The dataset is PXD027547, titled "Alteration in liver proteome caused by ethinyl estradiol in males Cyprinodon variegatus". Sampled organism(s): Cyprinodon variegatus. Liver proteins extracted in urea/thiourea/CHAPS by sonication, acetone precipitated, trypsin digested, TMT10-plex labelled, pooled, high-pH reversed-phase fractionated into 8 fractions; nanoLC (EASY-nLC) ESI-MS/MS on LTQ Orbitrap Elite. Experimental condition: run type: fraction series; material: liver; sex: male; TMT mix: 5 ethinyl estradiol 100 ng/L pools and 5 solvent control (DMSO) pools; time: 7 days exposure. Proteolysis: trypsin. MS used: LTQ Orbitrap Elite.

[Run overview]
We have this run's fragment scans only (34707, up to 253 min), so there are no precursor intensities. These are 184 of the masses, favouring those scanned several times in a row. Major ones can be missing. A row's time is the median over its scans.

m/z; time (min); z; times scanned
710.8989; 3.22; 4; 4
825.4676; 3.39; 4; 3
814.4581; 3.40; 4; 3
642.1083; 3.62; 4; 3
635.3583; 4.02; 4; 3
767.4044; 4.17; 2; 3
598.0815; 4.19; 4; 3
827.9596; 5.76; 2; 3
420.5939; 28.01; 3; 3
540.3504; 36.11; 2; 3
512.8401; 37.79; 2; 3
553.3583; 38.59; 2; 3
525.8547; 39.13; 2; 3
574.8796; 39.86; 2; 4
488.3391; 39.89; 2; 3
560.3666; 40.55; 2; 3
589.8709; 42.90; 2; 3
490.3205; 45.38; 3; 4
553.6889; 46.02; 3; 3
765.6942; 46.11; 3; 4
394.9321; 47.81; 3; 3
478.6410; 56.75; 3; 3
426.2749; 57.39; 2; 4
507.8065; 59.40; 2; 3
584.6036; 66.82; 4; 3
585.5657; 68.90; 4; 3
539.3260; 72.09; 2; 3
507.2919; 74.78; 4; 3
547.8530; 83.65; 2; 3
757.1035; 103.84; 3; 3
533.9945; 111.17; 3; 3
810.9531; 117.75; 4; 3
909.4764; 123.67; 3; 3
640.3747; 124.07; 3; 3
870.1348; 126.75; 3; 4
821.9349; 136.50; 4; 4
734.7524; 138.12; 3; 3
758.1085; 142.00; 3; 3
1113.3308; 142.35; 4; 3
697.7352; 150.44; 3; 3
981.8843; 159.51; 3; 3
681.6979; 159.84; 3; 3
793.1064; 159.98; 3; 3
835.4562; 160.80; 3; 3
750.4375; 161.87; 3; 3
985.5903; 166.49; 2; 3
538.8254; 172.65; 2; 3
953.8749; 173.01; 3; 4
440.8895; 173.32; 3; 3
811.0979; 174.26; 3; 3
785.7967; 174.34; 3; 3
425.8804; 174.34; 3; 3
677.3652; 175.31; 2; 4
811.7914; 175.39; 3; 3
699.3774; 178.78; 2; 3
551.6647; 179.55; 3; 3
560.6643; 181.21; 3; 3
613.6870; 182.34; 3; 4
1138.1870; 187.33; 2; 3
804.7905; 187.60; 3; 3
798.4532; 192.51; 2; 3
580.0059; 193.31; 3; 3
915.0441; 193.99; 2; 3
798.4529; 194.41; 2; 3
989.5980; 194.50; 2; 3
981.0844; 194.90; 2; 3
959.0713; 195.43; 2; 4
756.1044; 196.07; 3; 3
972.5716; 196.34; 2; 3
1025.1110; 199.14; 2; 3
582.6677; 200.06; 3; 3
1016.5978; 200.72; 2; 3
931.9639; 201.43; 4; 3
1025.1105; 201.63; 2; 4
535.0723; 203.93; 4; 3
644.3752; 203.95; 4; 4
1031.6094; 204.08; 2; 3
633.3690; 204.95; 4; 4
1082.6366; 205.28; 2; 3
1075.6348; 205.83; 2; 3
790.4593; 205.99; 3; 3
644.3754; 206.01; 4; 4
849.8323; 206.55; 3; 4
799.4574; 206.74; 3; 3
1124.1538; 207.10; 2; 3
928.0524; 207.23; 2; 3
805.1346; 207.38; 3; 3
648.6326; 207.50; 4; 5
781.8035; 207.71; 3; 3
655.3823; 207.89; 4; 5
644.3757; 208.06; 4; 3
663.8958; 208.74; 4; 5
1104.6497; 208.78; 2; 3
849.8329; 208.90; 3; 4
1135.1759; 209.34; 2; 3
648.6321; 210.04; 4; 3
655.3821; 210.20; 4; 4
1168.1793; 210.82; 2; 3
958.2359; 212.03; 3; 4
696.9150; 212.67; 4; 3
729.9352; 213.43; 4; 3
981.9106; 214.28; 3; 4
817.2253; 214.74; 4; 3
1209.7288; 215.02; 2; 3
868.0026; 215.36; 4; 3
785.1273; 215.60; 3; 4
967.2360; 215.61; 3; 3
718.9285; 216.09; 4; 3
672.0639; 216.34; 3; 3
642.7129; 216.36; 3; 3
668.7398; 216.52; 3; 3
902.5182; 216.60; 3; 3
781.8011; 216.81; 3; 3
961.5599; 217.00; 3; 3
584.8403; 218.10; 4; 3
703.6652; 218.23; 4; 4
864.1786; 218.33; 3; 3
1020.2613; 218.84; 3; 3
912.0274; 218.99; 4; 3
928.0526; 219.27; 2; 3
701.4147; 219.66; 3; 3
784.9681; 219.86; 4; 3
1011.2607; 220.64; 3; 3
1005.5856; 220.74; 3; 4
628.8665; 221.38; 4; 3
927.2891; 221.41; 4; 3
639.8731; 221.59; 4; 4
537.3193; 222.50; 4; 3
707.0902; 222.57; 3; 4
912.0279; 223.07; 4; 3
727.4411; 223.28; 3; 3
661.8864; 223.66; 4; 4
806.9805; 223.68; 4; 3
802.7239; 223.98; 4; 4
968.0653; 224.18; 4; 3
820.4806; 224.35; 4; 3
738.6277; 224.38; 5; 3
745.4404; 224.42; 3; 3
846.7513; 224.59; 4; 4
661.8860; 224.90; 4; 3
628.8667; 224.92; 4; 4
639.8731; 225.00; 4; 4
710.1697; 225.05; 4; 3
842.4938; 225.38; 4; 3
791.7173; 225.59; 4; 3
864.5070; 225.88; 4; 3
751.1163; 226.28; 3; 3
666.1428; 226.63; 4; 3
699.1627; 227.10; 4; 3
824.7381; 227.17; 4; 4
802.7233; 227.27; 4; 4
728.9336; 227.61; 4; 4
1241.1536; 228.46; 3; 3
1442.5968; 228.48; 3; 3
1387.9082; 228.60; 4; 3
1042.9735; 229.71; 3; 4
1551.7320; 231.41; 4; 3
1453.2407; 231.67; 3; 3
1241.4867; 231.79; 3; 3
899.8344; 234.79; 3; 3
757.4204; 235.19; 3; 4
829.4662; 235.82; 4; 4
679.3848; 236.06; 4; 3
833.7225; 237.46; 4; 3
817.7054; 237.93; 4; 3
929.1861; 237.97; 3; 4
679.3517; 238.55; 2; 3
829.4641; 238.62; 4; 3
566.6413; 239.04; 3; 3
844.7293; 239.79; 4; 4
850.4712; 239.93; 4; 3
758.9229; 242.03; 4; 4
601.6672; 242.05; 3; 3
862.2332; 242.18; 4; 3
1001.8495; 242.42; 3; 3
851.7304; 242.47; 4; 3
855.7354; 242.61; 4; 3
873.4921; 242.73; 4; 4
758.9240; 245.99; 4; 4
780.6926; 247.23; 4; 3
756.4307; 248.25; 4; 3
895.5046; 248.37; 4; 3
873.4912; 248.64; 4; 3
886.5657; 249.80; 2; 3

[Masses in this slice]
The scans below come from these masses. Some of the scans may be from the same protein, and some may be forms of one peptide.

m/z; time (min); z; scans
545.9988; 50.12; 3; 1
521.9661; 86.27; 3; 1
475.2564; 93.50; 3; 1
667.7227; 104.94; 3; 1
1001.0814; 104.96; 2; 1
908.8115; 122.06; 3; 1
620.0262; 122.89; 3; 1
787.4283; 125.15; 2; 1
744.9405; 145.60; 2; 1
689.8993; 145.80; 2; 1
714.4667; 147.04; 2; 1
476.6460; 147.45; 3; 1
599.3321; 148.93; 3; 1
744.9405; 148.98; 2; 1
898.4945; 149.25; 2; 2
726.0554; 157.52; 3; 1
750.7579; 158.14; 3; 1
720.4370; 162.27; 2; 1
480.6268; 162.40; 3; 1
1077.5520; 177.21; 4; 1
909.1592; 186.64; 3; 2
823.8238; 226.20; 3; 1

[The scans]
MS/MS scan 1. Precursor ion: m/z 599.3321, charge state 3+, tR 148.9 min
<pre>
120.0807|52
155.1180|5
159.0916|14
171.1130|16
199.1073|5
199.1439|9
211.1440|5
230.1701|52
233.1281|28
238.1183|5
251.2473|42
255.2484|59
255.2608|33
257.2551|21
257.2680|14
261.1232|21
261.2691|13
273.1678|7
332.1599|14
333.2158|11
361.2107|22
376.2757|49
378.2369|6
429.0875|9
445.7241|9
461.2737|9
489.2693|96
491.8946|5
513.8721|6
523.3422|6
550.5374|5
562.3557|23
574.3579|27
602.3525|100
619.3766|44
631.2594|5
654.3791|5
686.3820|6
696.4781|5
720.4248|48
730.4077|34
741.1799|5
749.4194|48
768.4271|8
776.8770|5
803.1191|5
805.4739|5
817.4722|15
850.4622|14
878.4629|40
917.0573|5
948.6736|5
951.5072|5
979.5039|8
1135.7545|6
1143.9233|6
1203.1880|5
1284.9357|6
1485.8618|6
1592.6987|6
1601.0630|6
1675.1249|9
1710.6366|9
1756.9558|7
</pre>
Interpretation: [TMT6plex]-MQLFETPTGWK[TMT6plex] (very high)
From: Phosphoglucomutase 1 (A0A3Q2CA10)
Explained peaks:
- 602.3525: b3
- 489.2693: b2
- 120.0807: F immonium
- 230.1701: intact tag
- 376.2757: y1
- 720.4248: y4
- 749.4194: b4
- 619.3766: y3
- 878.4629: b5
- 574.3579: a3
- 562.3557: y2
- 361.2107: b1
- 171.1130: TP-CO internal
- 817.4722: y5
- 159.0916: W immonium
- 333.2158: a1
- 461.2737: a2
- 979.5039: b6
- 273.1678: y2-NH3^2+
- 199.1073: TP internal

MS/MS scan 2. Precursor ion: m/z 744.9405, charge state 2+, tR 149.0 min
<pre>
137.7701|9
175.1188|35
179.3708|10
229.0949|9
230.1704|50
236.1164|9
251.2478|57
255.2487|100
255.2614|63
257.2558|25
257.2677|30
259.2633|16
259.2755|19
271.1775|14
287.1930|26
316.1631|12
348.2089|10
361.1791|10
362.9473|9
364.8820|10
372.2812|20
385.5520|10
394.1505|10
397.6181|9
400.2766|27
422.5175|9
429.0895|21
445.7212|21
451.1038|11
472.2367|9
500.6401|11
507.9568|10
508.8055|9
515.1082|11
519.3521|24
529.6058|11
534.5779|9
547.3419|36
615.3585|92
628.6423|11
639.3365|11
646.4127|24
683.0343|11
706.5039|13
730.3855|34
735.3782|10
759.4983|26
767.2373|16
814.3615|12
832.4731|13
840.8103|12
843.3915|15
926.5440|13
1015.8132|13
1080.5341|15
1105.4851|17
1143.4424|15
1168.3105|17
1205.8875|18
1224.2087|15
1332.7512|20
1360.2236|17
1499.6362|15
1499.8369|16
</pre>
Interpretation: [TMT6plex]-GLFVIDGNGVLR (very high)
From: Peroxiredoxin-1 (A0A3Q2E1H5)
Explained peaks:
- 615.3585: y6
- 230.1704: intact tag
- 547.3419: b3
- 175.1188: y1
- 730.3855: y7
- 400.2766: b2
- 287.1930: b1
- 759.4983: b5
- 646.4127: b4
- 519.3521: a3
- 372.2812: a2
- 271.1775: y2-NH3
- 229.0949: GNG internal

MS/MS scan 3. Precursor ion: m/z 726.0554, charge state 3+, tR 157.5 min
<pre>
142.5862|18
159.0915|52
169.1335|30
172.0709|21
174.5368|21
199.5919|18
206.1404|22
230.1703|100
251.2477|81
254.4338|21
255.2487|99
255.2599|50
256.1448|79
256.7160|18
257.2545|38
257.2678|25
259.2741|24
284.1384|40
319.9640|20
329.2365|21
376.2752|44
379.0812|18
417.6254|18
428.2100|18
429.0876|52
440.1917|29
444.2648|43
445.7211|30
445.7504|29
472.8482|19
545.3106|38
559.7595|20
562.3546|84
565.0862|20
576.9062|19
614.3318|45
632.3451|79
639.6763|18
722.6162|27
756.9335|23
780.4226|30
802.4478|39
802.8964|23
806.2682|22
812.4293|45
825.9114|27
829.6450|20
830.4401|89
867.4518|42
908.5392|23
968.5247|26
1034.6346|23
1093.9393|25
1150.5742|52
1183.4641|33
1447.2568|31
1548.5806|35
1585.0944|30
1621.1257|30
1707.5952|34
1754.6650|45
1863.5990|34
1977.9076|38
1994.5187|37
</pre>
Interpretation: [TMT6plex]-VDTSPTPVPWSSMWK[TMT6plex] (very high)
From: NADH dehydrogenase [ubiquinone] 1 beta subcomplex subunit 8, mitochondrial (A0A3Q2CFJ2)
Explained peaks:
- 230.1703: intact tag
- 830.4401: b6
- 562.3546: y2
- 632.3451: b4
- 159.0915: W immonium
- 1150.5742: y7
- 614.3318: b4-H2O
- 812.4293: b6-H2O
- 376.2752: y1
- 444.2648: b2
- 867.4518: y5
- 802.4478: a6
- 545.3106: b3
- 780.4226: y4
- 329.2365: b1

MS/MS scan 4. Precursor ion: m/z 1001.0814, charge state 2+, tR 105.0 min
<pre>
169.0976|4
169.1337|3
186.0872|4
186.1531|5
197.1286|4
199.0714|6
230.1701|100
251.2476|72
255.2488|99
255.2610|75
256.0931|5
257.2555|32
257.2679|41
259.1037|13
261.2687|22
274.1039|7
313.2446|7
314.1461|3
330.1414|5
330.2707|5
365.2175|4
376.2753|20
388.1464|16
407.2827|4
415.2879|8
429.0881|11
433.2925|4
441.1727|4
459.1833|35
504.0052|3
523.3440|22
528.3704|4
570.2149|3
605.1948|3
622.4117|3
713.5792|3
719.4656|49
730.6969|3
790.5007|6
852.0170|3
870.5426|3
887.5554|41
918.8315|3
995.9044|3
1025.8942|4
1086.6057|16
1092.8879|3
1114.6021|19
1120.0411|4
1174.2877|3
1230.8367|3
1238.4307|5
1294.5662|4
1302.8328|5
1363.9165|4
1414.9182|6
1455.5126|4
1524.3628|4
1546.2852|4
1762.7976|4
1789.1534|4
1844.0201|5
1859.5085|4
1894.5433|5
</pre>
Interpretation: [Acetyl]-SSGNAQIGK[TMT6plex]PAPVFK[TMT6plex] (very high)
From: Peroxiredoxin-1 (A0A3Q2E1H5)
Explained peaks:
- 230.1701: intact tag
- 719.4656: y4
- 887.5554: y6
- 459.1833: b5
- 523.3440: y2
- 376.2753: y1
- 1114.6021: b9
- 388.1464: b4
- 1086.6057: a9
- 259.1037: SGN internal
- 274.1039: b3
- 790.5007: y5
- 1414.9182: y9
- 199.0714: b2-H2O
- 256.0931: b3-H2O
- 330.1414: SGNA internal
- 441.1727: b5-H2O
- 528.3704: IGK[TMT6plex] internal
- 365.2175: PAPV internal
- 570.2149: b6-NH3
- 314.1461: NAQ internal
- 622.4117: y3

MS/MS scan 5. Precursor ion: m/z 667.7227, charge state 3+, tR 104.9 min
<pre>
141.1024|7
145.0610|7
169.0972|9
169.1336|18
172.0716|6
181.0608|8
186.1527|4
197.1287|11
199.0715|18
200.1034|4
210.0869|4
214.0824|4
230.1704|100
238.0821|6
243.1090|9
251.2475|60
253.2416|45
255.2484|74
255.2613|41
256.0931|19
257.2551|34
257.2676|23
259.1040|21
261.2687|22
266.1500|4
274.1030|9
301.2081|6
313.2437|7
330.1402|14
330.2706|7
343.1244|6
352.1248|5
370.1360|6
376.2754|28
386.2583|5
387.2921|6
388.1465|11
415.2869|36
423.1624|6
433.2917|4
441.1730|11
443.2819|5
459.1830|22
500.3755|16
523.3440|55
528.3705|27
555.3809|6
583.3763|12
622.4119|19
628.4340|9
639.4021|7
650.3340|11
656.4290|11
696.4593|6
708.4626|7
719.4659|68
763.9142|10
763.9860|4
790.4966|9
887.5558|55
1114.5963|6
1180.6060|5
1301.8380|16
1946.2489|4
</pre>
Same neutral mass as scan 4, at another charge and at about the same time. Shared peaks include scan 4's b5, b9, y1, y2, y3, y4, y5 and y6.
Interpretation: [Acetyl]-SSGNAQIGK[TMT6plex]PAPVFK[TMT6plex] (very high)
From: Peroxiredoxin-1 (A0A3Q2E1H5)
Explained peaks:
- 230.1704: intact tag
- 719.4659: y4
- 887.5558: y6
- 523.3440: y2
- 376.2754: y1
- 528.3705: IGK[TMT6plex] internal
- 459.1830: b5
- 259.1040: SGN internal
- 256.0931: b3-H2O
- 622.4119: y3
- 199.0715: b2-H2O
- 1301.8380: y8
- 330.1402: SGNA internal
- 583.3763: GK[TMT6plex]PA internal
- 388.1465: b4
- 441.1730: b5-H2O
- 656.4290: QIGK[TMT6plex] internal
- 274.1030: b3
- 790.4966: y5
- 243.1090: GNA internal
- 1114.5963: b9
- 370.1360: b4-H2O
- 266.1500: PAP internal

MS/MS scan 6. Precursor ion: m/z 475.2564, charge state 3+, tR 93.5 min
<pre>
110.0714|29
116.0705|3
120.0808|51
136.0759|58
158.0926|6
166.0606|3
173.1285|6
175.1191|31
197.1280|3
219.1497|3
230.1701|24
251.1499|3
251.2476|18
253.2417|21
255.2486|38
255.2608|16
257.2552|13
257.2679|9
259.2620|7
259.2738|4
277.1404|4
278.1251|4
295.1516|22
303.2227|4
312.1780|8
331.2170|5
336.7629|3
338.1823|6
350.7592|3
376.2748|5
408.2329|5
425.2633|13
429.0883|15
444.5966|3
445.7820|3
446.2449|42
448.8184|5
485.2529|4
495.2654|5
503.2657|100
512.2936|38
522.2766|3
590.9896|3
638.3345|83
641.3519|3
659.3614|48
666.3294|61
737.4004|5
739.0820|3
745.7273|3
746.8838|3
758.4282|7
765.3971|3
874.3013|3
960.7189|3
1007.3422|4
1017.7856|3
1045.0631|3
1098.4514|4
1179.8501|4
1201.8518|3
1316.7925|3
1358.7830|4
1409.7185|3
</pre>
Interpretation: [TMT6plex]-TDGYVFSLHR (very high)
From: Fetuin B (A0A3Q2EC03)
Explained peaks:
- 503.2657: b3
- 638.3345: a4
- 666.3294: b4
- 136.0759: Y immonium
- 120.0808: F immonium
- 659.3614: y5
- 446.2449: b2
- 512.2936: y4
- 175.1191: y1
- 110.0714: H immonium
- 230.1701: intact tag
- 295.1516: y2-NH3
- 425.2633: y3
- 312.1780: y2
- 758.4282: y6
- 338.1823: SLH internal
- 158.0926: y1-NH3
- 331.2170: b1
- 408.2329: y3-NH3
- 495.2654: y4-NH3
- 737.4004: a5
- 485.2529: b3-H2O
- 303.2227: a1
- 765.3971: b5
- 251.1499: LH internal
- 641.3519: y5-H2O

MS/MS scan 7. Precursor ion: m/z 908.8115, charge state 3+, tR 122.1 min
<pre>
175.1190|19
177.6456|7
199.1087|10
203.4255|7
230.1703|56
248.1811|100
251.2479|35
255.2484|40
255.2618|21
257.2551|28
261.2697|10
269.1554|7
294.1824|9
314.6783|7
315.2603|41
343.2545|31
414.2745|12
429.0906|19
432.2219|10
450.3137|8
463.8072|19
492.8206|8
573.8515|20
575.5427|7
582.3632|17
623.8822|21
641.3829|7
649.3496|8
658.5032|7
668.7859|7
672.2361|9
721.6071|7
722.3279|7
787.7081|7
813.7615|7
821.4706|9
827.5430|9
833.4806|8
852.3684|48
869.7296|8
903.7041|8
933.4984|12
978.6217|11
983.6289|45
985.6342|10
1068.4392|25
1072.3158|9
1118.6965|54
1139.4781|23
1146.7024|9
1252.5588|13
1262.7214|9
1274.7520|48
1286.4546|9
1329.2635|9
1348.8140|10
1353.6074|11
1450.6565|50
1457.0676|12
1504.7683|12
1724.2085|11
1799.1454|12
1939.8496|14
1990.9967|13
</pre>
Interpretation: unidentified

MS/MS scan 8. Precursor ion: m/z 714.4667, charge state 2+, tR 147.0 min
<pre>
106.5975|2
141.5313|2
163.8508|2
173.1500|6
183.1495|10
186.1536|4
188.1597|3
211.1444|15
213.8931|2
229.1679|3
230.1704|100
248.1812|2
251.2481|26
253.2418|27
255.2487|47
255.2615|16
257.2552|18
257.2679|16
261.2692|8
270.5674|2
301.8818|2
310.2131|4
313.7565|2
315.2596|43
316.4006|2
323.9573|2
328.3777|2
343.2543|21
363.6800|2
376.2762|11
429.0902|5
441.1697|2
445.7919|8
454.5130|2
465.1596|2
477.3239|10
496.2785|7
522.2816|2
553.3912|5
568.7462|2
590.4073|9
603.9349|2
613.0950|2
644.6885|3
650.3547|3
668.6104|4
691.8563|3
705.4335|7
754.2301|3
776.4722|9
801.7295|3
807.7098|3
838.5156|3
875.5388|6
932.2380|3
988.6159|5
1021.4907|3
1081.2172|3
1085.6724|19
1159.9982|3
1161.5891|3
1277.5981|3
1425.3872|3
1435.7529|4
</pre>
Interpretation: [TMT6plex]-IPLVADLTK[TMT6plex] (very high)
From: Peroxiredoxin-1 (A0A3Q2E1H5)
Explained peaks:
- 230.1704: intact tag
- 315.2596: a1
- 343.2543: b1
- 1085.6724: y8
- 376.2762: y1
- 477.3239: y2
- 776.4722: y5
- 590.4073: y3
- 496.2785: PLVAD internal
- 705.4335: y4
- 875.5388: y6
- 988.6159: y7
- 553.3912: b3
- 310.2131: PLV internal
- 838.5156: b6

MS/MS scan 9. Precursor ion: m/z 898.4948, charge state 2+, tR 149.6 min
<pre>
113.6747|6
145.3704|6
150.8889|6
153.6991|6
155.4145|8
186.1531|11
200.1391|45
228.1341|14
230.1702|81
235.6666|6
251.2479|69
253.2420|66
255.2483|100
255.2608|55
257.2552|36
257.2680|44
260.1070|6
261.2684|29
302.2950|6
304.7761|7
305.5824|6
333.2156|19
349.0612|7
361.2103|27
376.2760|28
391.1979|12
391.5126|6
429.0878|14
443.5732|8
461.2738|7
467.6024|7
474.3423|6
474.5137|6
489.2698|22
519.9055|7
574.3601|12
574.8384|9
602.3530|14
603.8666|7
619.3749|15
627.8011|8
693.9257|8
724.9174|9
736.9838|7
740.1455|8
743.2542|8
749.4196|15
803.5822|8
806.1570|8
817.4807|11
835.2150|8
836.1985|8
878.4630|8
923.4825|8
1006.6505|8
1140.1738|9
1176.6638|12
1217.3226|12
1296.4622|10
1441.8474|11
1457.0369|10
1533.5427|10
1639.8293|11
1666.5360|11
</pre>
The same neutral mass as scan 1, at another charge. Shared peaks include that scan's b1, b2, b3, b4, b5, y1, y3 and y5.
Interpretation: [TMT6plex]-MQLFETPTGWK[TMT6plex] (very high)
From: Phosphoglucomutase 1 (A0A3Q2CA10)
Explained peaks:
- 230.1702: intact tag
- 376.2760: y1
- 361.2103: b1
- 489.2698: b2
- 333.2156: a1
- 749.4196: b4
- 619.3749: y3
- 602.3530: b3
- 574.3601: a3
- 817.4807: y5
- 878.4630: b5
- 461.2738: a2

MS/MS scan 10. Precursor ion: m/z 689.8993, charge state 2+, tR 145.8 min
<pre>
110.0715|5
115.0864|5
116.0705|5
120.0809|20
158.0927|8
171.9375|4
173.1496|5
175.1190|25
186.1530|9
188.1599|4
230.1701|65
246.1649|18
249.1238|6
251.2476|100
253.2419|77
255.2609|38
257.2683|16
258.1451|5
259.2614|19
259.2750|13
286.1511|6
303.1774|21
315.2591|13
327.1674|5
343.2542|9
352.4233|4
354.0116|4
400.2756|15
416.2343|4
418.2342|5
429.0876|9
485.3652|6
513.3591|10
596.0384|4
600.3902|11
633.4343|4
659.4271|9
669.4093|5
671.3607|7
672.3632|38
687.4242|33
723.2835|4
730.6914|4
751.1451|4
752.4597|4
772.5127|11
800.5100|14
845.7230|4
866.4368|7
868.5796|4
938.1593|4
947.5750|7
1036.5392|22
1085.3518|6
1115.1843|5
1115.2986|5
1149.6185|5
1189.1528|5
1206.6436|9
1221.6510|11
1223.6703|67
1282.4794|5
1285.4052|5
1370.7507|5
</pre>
Interpretation: [TMT6plex]-LGLSSLFEGAR (very high)
From: Factor XIIa inhibitor-like (A0A3Q2CRW5)
Explained peaks:
- 230.1701: intact tag
- 687.4242: b5
- 175.1190: y1
- 1036.5392: y10
- 303.1774: y3
- 120.0809: F immonium
- 400.2756: b2
- 800.5100: b6
- 315.2591: a1
- 600.3902: b4
- 772.5127: a6
- 513.3591: b3
- 659.4271: a5
- 343.2542: b1
- 158.0927: y1-NH3
- 947.5750: b7
- 866.4368: y8
- 286.1511: y3-NH3
- 485.3652: a3
- 258.1451: GLS internal
- 669.4093: b5-H2O

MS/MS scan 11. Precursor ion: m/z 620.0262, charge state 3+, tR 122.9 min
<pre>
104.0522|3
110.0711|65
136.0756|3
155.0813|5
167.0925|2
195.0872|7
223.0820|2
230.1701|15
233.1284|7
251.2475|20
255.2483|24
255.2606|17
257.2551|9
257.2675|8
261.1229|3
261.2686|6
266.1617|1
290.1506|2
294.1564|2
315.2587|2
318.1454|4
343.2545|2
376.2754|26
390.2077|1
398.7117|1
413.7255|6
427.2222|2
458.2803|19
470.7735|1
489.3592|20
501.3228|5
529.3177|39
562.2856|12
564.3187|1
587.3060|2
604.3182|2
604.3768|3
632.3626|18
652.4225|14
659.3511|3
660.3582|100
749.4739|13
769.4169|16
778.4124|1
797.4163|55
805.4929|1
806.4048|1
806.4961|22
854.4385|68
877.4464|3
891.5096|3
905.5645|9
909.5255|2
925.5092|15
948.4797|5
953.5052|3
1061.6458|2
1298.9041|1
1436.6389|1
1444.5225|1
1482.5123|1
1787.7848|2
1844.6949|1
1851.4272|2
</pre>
Interpretation: [TMT6plex]-LDAMHGVVGPYIK[TMT6plex] (very high)
From: Phosphoglucomutase 1 (A0A3Q2CA10)
Explained peaks:
- 660.3582: b4
- 854.4385: b6
- 110.0711: H immonium
- 797.4163: b5
- 529.3177: b3
- 376.2754: y1
- 806.4961: y5
- 489.3592: y2
- 458.2803: b2
- 632.3626: a4
- 769.4169: a5
- 925.5092: a7
- 230.1701: intact tag
- 652.4225: y3
- 749.4739: y4
- 905.5645: y6
- 195.0872: HG internal
- 233.1284: PY-CO internal
- 501.3228: a3
- 155.0813: GP internal
- 318.1454: GPY internal
- 136.0756: Y immonium
- 953.5052: b7
- 261.1229: PY internal
- 104.0522: M immonium
- 294.1564: HGV internal
- 343.2545: b1
- 167.0925: HG-CO internal
- 1061.6458: y8
- 315.2587: a1
- 390.2077: b5-H2O^2+
Apparently also in the isolation window: [TMT6plex]-MSNPFAAPYTATK[TMT6plex] (3+), giving b3 562.2856, b5 806.4048, b6 877.4464, y6 909.5255, b7 948.4797

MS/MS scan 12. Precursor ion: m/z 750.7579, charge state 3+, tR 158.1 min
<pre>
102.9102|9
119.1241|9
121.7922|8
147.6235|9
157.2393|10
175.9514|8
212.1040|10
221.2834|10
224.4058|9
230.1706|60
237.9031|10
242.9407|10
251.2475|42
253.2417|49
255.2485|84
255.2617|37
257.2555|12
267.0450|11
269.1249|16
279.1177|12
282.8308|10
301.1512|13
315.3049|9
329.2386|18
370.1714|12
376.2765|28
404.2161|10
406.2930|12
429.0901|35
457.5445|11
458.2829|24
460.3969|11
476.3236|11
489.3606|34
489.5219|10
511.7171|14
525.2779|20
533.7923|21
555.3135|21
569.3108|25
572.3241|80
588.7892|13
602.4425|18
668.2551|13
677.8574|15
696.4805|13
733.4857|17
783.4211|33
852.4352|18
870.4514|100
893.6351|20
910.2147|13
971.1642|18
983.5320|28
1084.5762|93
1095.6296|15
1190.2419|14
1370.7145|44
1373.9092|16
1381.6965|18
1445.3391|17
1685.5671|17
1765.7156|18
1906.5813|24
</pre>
Interpretation: [TMT6plex]-VENPNSLTAQSFMLLK[TMT6plex] (very high)
From: Ankyrin 3 (ANK3, A0A3Q2CIT4)
Explained peaks:
- 870.4514: b6
- 1084.5762: b8
- 572.3241: b3
- 230.1706: intact tag
- 1370.7145: b11
- 489.3606: y2
- 783.4211: b5
- 376.2765: y1
- 983.5320: b7
- 458.2829: b2
- 852.4352: b6-H2O
- 329.2386: b1
- 602.4425: y3
- 733.4857: y4
- 1095.6296: y7
- 301.1512: TAQ internal

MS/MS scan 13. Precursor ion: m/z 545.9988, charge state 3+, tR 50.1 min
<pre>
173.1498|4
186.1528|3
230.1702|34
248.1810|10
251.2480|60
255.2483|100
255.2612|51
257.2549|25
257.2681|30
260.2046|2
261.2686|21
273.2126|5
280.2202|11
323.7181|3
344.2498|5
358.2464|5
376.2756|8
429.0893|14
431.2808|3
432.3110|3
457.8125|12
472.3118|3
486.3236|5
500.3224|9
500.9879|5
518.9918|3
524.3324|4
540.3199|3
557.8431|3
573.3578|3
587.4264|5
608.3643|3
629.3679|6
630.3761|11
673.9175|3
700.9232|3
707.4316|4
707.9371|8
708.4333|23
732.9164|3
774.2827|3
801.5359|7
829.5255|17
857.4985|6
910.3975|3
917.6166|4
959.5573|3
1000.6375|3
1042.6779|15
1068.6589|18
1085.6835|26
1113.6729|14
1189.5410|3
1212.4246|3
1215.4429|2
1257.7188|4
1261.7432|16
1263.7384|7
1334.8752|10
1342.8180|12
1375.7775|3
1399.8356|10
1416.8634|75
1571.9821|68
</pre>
Interpretation: [TMT6plex]-K[TMT6plex]QGGLGNM[Oxidation]K[TMT6plex] (high)
From: Peroxiredoxin-1 (A0A3Q2E1H5)
Explained peaks:
- 230.1702: intact tag
- 1085.6835: a7
- 829.5255: b4
- 1113.6729: b7
- 630.3761: y4-CH4SO
- 500.3224: b6^2+
- 376.2756: y1
- 801.5359: a4
- 857.4985: y7-CH4SO
- 587.4264: b1
- 358.2464: b2^2+
- 573.3578: y3-CH4SO
- 540.3199: prec-NH3^3+

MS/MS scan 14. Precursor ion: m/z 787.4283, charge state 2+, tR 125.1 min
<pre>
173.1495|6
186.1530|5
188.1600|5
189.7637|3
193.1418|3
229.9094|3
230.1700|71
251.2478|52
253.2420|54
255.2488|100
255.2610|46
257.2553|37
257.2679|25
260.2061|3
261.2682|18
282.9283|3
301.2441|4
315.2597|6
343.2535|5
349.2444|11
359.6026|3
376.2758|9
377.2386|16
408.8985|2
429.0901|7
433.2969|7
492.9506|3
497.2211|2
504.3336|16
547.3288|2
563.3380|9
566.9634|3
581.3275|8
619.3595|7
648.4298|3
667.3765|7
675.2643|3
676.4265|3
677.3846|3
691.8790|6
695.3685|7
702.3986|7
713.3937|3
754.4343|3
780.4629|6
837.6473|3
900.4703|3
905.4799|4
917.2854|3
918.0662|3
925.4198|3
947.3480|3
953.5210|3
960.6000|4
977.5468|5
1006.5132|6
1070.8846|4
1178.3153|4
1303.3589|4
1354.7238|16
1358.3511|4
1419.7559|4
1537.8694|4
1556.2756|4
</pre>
Interpretation: [TMT6plex]-FFGNLM[Oxidation]DAGK[TMT6plex] (high)
From: Phosphoglucomutase 1 (A0A3Q2CA10)
Explained peaks:
- 230.1700: intact tag
- 504.3336: y3
- 377.2386: b1
- 349.2444: a1
- 376.2758: y1
- 581.3275: b3
- 667.3765: a4
- 695.3685: b4
- 702.3986: y5-CH4SO
- 619.3595: y4
- 433.2969: y2
- 1006.5132: b7-CH4SO

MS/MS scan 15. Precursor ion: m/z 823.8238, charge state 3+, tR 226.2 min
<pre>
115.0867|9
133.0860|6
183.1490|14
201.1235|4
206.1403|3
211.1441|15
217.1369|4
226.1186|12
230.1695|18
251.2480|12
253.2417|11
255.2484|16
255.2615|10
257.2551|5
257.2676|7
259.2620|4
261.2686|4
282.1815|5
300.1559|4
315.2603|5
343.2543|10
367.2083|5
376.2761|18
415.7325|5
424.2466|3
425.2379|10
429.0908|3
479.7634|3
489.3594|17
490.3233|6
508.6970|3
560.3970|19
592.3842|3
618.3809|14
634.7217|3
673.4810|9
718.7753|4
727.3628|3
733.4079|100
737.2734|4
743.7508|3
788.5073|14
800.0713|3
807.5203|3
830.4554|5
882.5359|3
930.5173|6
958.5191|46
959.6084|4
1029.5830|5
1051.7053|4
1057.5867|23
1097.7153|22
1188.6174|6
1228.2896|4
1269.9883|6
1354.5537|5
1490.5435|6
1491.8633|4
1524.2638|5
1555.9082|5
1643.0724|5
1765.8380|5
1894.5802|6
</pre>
Interpretation: [TMT6plex]-IFQDPQVMLAPLVDIALK[TMT6plex] (very high)
From: Phosphoglucomutase 1 (A0A3Q2CA10)
Explained peaks:
- 733.4079: b4
- 958.5191: b6
- 1057.5867: b7
- 1097.7153: y8
- 560.3970: y3
- 376.2761: y1
- 230.1695: intact tag
- 489.3594: y2
- 211.1441: PL internal
- 183.1490: PL-CO internal
- 618.3809: b3
- 788.5073: y5
- 226.1186: PQ internal
- 425.2379: PLVD internal
- 343.2543: b1
- 673.4810: y4
- 1188.6174: b8
- 490.3233: b2
- 315.2603: a1
- 830.4554: b5
- 282.1815: LAP internal
- 300.1559: DIA internal

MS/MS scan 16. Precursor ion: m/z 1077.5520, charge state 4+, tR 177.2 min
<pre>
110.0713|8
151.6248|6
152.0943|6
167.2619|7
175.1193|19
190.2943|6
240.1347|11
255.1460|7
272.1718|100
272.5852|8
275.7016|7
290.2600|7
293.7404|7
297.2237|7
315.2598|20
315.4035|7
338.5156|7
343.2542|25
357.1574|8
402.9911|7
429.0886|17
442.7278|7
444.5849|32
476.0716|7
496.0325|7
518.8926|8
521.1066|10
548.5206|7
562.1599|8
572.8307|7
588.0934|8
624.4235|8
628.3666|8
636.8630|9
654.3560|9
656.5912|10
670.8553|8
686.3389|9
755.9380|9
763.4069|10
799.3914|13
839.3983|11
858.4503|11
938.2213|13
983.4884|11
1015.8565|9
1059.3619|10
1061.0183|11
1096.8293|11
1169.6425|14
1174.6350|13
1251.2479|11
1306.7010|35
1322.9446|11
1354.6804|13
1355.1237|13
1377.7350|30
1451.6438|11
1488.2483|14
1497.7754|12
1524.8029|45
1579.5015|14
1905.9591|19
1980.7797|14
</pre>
Interpretation: [TMT6plex]-IPGMTEPTIHAFPTSLSAQC[Carbamidomethyl]PVPAAGTGLVNNLFAEDPR as its M+1 isotope (low)
From: Fetuin B (A0A3Q2EC03), if the peptide is right
Explained peaks:
- 272.1718: y2
- 1524.8029: b12
- 1306.7010: b10
- 1377.7350: b11
- 343.2542: b1
- 315.2598: a1
- 175.1193: y1
- 1169.6425: b9
- 240.1347: PAA internal
- 858.4503: b6
- 110.0713: H immonium
- 628.3666: b4
- 357.1574: C[Carbamidomethyl]PV internal
- 255.1460: y2-NH3

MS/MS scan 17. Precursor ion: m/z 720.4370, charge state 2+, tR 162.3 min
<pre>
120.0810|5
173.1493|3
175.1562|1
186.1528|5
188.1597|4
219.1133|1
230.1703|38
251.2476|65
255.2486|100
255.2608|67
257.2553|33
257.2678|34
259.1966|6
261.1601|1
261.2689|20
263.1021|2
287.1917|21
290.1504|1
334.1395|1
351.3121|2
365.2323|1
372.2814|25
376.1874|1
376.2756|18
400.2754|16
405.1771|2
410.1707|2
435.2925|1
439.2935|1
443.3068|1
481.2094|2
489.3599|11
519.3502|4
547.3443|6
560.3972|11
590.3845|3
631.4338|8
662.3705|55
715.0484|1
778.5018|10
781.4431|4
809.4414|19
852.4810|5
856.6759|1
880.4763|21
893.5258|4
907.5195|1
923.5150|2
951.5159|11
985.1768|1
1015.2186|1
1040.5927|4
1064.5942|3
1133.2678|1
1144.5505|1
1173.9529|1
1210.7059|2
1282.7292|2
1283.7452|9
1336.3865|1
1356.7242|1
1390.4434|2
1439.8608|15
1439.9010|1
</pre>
Interpretation: [TMT6plex]-GIFDFAALK[TMT6plex] (very high)
From: Phosphoglucomutase 1 (A0A3Q2CA10)
Explained peaks:
- 662.3705: b4
- 230.1703: intact tag
- 372.2814: a2
- 287.1917: b1
- 880.4763: b6
- 809.4414: b5
- 376.2756: y1
- 400.2754: b2
- 1439.8608: prec
- 489.3599: y2
- 560.3972: y3
- 951.5159: b7
- 778.5018: y5
- 631.4338: y4
- 547.3443: b3
- 259.1966: a1
- 852.4810: a6
- 120.0810: F immonium
- 781.4431: a5
- 893.5258: y6
- 519.3502: a3
- 1040.5927: y7
- 1064.5942: b8
- 923.5150: a7
- 405.1771: DFAA internal
- 481.2094: FDFA internal
- 410.1707: FDF internal
- 376.1874: IFD internal
- 334.1395: DFA internal
- 290.1504: FAA internal

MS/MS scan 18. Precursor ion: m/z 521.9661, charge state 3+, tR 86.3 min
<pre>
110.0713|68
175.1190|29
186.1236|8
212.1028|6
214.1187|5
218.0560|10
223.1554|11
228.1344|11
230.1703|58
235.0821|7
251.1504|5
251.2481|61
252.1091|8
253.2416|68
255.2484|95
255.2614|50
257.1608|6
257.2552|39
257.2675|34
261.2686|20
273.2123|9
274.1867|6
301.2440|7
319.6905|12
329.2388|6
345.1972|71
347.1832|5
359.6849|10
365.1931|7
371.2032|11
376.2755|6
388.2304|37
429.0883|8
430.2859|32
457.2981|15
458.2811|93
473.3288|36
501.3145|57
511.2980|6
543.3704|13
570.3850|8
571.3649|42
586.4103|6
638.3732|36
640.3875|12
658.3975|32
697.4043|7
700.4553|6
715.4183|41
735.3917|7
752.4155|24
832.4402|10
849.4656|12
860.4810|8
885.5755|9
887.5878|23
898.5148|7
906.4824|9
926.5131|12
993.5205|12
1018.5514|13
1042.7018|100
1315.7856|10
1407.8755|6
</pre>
Interpretation: [TMT6plex]-DLLSGPNHINVR (very high)
From: Phosphoglucomutase 1 (A0A3Q2CA10)
Explained peaks:
- 458.2811: b2
- 345.1972: b1
- 110.0713: H immonium
- 230.1703: intact tag
- 501.3145: y4
- 571.3649: b3
- 715.4183: b5
- 388.2304: y3
- 638.3732: y5
- 658.3975: b4
- 430.2859: a2
- 175.1190: y1
- 752.4155: y6
- 543.3704: a3
- 319.6905: y5^2+
- 849.4656: y7
- 993.5205: y9
- 926.5131: b7
- 640.3875: b4-H2O
- 371.2032: y3-NH3
- 223.1554: HI-CO internal
- 228.1344: IN internal
- 832.4402: y7-NH3
- 906.4824: y8
- 186.1236: NV-CO internal
- 252.1091: NH internal
- 365.1931: NHI internal
- 697.4043: b5-H2O
- 735.3917: y6-NH3
- 898.5148: a7
- 274.1867: y2
- 257.1608: y2-NH3
- 212.1028: PN internal
- 251.1504: HI internal
- 214.1187: NV internal

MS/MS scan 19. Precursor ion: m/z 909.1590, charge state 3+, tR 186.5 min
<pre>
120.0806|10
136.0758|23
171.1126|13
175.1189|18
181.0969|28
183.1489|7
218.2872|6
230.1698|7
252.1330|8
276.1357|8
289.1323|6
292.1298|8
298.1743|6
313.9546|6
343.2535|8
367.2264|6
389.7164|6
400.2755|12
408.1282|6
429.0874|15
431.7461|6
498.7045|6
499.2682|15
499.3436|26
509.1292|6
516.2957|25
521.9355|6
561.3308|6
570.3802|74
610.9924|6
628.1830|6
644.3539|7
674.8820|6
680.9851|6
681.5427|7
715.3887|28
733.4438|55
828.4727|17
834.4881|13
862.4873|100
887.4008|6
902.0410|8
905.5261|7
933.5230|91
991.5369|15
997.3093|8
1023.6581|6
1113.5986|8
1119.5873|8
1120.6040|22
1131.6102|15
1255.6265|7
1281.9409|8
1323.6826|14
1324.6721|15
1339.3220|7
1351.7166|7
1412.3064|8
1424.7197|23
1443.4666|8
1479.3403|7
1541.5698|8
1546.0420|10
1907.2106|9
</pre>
Interpretation: [TMT6plex]-LGVAYEAPTVATGFGAYLAQPLMR (very high)
From: Proteasome subunit beta (A0A3Q2C918)
Explained peaks:
- 862.4873: b6
- 933.5230: b7
- 570.3802: b4
- 733.4438: b5
- 715.3887: y6
- 499.3436: b3
- 516.2957: y4
- 136.0758: Y immonium
- 175.1189: y1
- 828.4727: y7
- 991.5369: y8
- 499.2682: y4-NH3
- 1323.6826: y12
- 834.4881: a6
- 171.1126: VA internal
- 400.2755: b2
- 120.0806: F immonium
- 1119.5873: y10
- 292.1298: GAY internal
- 343.2535: b1
- 276.1357: FGA internal
- 905.5261: a7
- 644.3539: y5
- 230.1698: intact tag
- 298.1743: PTV internal
- 289.1323: y2-NH3

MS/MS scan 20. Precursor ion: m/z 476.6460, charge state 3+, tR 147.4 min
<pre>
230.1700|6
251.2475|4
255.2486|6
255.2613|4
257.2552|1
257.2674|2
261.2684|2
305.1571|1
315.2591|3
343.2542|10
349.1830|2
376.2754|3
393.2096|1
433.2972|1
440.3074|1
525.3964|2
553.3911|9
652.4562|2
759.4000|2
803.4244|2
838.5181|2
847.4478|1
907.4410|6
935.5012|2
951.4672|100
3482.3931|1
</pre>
The same neutral mass as scan 8, at another charge and at about the same time. Shared peaks include that scan's b1, b3, b6 and y1.
Interpretation: [TMT6plex]-IPLVADLTK[TMT6plex] (very high)
From: Peroxiredoxin-1 (A0A3Q2E1H5)
Explained peaks:
- 343.2542: b1
- 553.3911: b3
- 230.1700: intact tag
- 376.2754: y1
- 315.2591: a1
- 652.4562: b4
- 838.5181: b6
- 525.3964: a3
- 440.3074: b2

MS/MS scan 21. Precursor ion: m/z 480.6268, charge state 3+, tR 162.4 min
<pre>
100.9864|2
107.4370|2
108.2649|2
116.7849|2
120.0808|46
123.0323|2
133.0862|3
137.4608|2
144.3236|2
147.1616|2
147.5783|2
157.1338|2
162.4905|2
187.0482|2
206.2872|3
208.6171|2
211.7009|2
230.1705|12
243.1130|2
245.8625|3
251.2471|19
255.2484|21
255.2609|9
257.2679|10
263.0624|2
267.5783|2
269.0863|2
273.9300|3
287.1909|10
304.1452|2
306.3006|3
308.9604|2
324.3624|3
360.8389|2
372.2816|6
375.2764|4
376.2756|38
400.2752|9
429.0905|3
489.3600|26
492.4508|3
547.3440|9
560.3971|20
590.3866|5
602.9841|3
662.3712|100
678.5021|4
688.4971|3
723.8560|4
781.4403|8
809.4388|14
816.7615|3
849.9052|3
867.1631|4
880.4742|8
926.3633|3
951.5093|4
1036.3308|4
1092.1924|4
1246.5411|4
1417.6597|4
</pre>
Same neutral mass as scan 17, at another charge and at about the same time. Shared peaks include that scan's b3, b4, b5, b6, b7, y1, y2 and y3.
Interpretation: [TMT6plex]-GIFDFAALK[TMT6plex] (very high)
From: Phosphoglucomutase 1 (A0A3Q2CA10)
Explained peaks:
- 662.3712: b4
- 120.0808: F immonium
- 376.2756: y1
- 489.3600: y2
- 560.3971: y3
- 809.4388: b5
- 230.1705: intact tag
- 287.1909: b1
- 400.2752: b2
- 547.3440: b3
- 880.4742: b6
- 781.4403: a5
- 372.2816: a2
- 951.5093: b7

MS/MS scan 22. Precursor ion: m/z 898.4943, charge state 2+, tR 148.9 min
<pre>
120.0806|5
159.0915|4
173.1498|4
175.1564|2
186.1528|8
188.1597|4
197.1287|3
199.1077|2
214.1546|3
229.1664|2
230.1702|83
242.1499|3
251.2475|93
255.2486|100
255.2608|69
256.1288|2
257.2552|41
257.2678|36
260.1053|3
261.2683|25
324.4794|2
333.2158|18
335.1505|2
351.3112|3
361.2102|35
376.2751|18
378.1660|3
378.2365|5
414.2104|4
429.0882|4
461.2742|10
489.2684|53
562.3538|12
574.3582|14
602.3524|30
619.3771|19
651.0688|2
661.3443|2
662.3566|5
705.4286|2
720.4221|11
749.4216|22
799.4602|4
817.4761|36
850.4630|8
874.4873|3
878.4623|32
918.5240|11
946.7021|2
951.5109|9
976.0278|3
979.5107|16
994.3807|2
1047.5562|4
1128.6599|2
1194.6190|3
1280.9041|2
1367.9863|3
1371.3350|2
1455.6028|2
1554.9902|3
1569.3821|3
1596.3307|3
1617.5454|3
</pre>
The same neutral mass as scan 1, in a different charge state and at about the same time. The peaks in common include that scan's b4, b5, b6, y1, y2, y3, y4 and y5.
Interpretation: [TMT6plex]-MQLFETPTGWK[TMT6plex] (very high)
From: Phosphoglucomutase 1 (A0A3Q2CA10)
Explained peaks:
- 230.1702: intact tag
- 489.2684: b2
- 817.4761: y5
- 361.2102: b1
- 878.4623: b5
- 602.3524: b3
- 749.4216: b4
- 619.3771: y3
- 376.2751: y1
- 333.2158: a1
- 979.5107: b6
- 574.3582: a3
- 562.3538: y2
- 720.4221: y4
- 918.5240: y6
- 461.2742: a2
- 951.5109: a6
- 850.4630: a5
- 120.0806: F immonium
- 1047.5562: y7
- 799.4602: y5-H2O
- 159.0915: W immonium
- 378.1660: FET internal
- 256.1288: PTG internal

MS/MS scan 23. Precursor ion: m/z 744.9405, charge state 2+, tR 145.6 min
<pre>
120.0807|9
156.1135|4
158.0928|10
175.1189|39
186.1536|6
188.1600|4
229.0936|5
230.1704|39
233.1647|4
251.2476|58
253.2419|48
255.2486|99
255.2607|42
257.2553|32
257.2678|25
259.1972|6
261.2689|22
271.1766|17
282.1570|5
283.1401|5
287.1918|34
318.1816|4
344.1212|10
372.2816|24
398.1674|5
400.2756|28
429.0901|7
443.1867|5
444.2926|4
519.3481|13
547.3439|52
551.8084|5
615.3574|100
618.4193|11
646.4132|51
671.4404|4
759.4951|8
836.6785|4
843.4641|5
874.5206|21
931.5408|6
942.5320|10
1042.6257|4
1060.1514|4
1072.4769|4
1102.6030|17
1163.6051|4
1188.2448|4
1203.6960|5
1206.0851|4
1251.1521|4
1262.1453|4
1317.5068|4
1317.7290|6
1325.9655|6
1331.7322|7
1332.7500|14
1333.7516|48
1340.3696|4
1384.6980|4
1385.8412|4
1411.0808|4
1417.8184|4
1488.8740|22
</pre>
The same precursor as scan 2, but 3 min earlier. Recurring here: scan 2's b1, b2, b3, b4, b5, y1 and y6.
Interpretation: [TMT6plex]-GLFVIDGNGVLR (very high)
From: Peroxiredoxin-1 (A0A3Q2E1H5)
Explained peaks:
- 615.3574: y6
- 547.3439: b3
- 646.4132: b4
- 175.1189: y1
- 230.1704: intact tag
- 287.1918: b1
- 400.2756: b2
- 372.2816: a2
- 1488.8740: prec
- 874.5206: b6
- 271.1766: y2-NH3
- 1102.6030: b9
- 519.3481: a3
- 618.4193: a4
- 158.0928: y1-NH3
- 344.1212: DGNG internal
- 942.5320: y9
- 120.0807: F immonium
- 759.4951: b5
- 931.5408: b7
- 259.1972: a1
- 843.4641: y8
- 229.0936: GNG internal
- 444.2926: y4

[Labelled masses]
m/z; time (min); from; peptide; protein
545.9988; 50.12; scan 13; [TMT6plex]-K[TMT6plex]QGGLGNM[Oxidation]K[TMT6plex]; Peroxiredoxin-1 (A0A3Q2E1H5)
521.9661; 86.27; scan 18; [TMT6plex]-DLLSGPNHINVR; Phosphoglucomutase 1 (A0A3Q2CA10)
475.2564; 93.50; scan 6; [TMT6plex]-TDGYVFSLHR; Fetuin B (A0A3Q2EC03)
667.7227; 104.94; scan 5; [Acetyl]-SSGNAQIGK[TMT6plex]PAPVFK[TMT6plex]; Peroxiredoxin-1 (A0A3Q2E1H5)
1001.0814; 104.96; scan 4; [Acetyl]-SSGNAQIGK[TMT6plex]PAPVFK[TMT6plex]; Peroxiredoxin-1 (A0A3Q2E1H5)
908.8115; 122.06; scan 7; not assigned; -
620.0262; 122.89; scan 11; [TMT6plex]-LDAMHGVVGPYIK[TMT6plex]; Phosphoglucomutase 1 (A0A3Q2CA10)
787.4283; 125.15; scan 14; [TMT6plex]-FFGNLM[Oxidation]DAGK[TMT6plex]; Phosphoglucomutase 1 (A0A3Q2CA10)
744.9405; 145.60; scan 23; [TMT6plex]-GLFVIDGNGVLR; Peroxiredoxin-1 (A0A3Q2E1H5)
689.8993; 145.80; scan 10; [TMT6plex]-LGLSSLFEGAR; Factor XIIa inhibitor-like (A0A3Q2CRW5)
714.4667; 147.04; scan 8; [TMT6plex]-IPLVADLTK[TMT6plex]; Peroxiredoxin-1 (A0A3Q2E1H5)
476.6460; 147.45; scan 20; [TMT6plex]-IPLVADLTK[TMT6plex]; Peroxiredoxin-1 (A0A3Q2E1H5)
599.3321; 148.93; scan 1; [TMT6plex]-MQLFETPTGWK[TMT6plex]; Phosphoglucomutase 1 (A0A3Q2CA10)
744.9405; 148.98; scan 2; [TMT6plex]-GLFVIDGNGVLR; Peroxiredoxin-1 (A0A3Q2E1H5)
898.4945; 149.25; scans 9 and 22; [TMT6plex]-MQLFETPTGWK[TMT6plex]; Phosphoglucomutase 1 (A0A3Q2CA10)
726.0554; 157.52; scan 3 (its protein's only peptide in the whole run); [TMT6plex]-VDTSPTPVPWSSMWK[TMT6plex]; NADH dehydrogenase [ubiquinone] 1 beta subcomplex subunit 8, mitochondrial (A0A3Q2CFJ2) (rests on one peptide)
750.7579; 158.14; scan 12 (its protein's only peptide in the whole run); [TMT6plex]-VENPNSLTAQSFMLLK[TMT6plex]; ANK3 (rests on one peptide)
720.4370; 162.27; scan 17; [TMT6plex]-GIFDFAALK[TMT6plex]; Phosphoglucomutase 1 (A0A3Q2CA10)
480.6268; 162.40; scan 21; [TMT6plex]-GIFDFAALK[TMT6plex]; Phosphoglucomutase 1 (A0A3Q2CA10)
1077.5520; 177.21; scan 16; [TMT6plex]-IPGMTEPTIHAFPTSLSAQC[Carbamidomethyl]PVPAAGTGLVNNLFAEDPR as its M+1 isotope (uncertain); Fetuin B (A0A3Q2EC03), if the peptide is right
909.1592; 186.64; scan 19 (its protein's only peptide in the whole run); [TMT6plex]-LGVAYEAPTVATGFGAYLAQPLMR; Proteasome subunit beta (A0A3Q2C918) (rests on one peptide)
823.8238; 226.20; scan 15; [TMT6plex]-IFQDPQVMLAPLVDIALK[TMT6plex]; Phosphoglucomutase 1 (A0A3Q2CA10)

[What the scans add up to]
- Scans 1, 9, 11, 14, 15, 17, 18, 21 and 22: 6 peptides of Phosphoglucomutase 1 (A0A3Q2CA10). These scans cover residues 200-233, 349-369 and 527-544 of its 561 residues.
- Scans 2, 4, 5, 8, 13, 20 and 23: 4 peptides of Peroxiredoxin-1 (A0A3Q2E1H5). These scans cover residues 2-16, 92-109 and 128-139 of its 197 residues.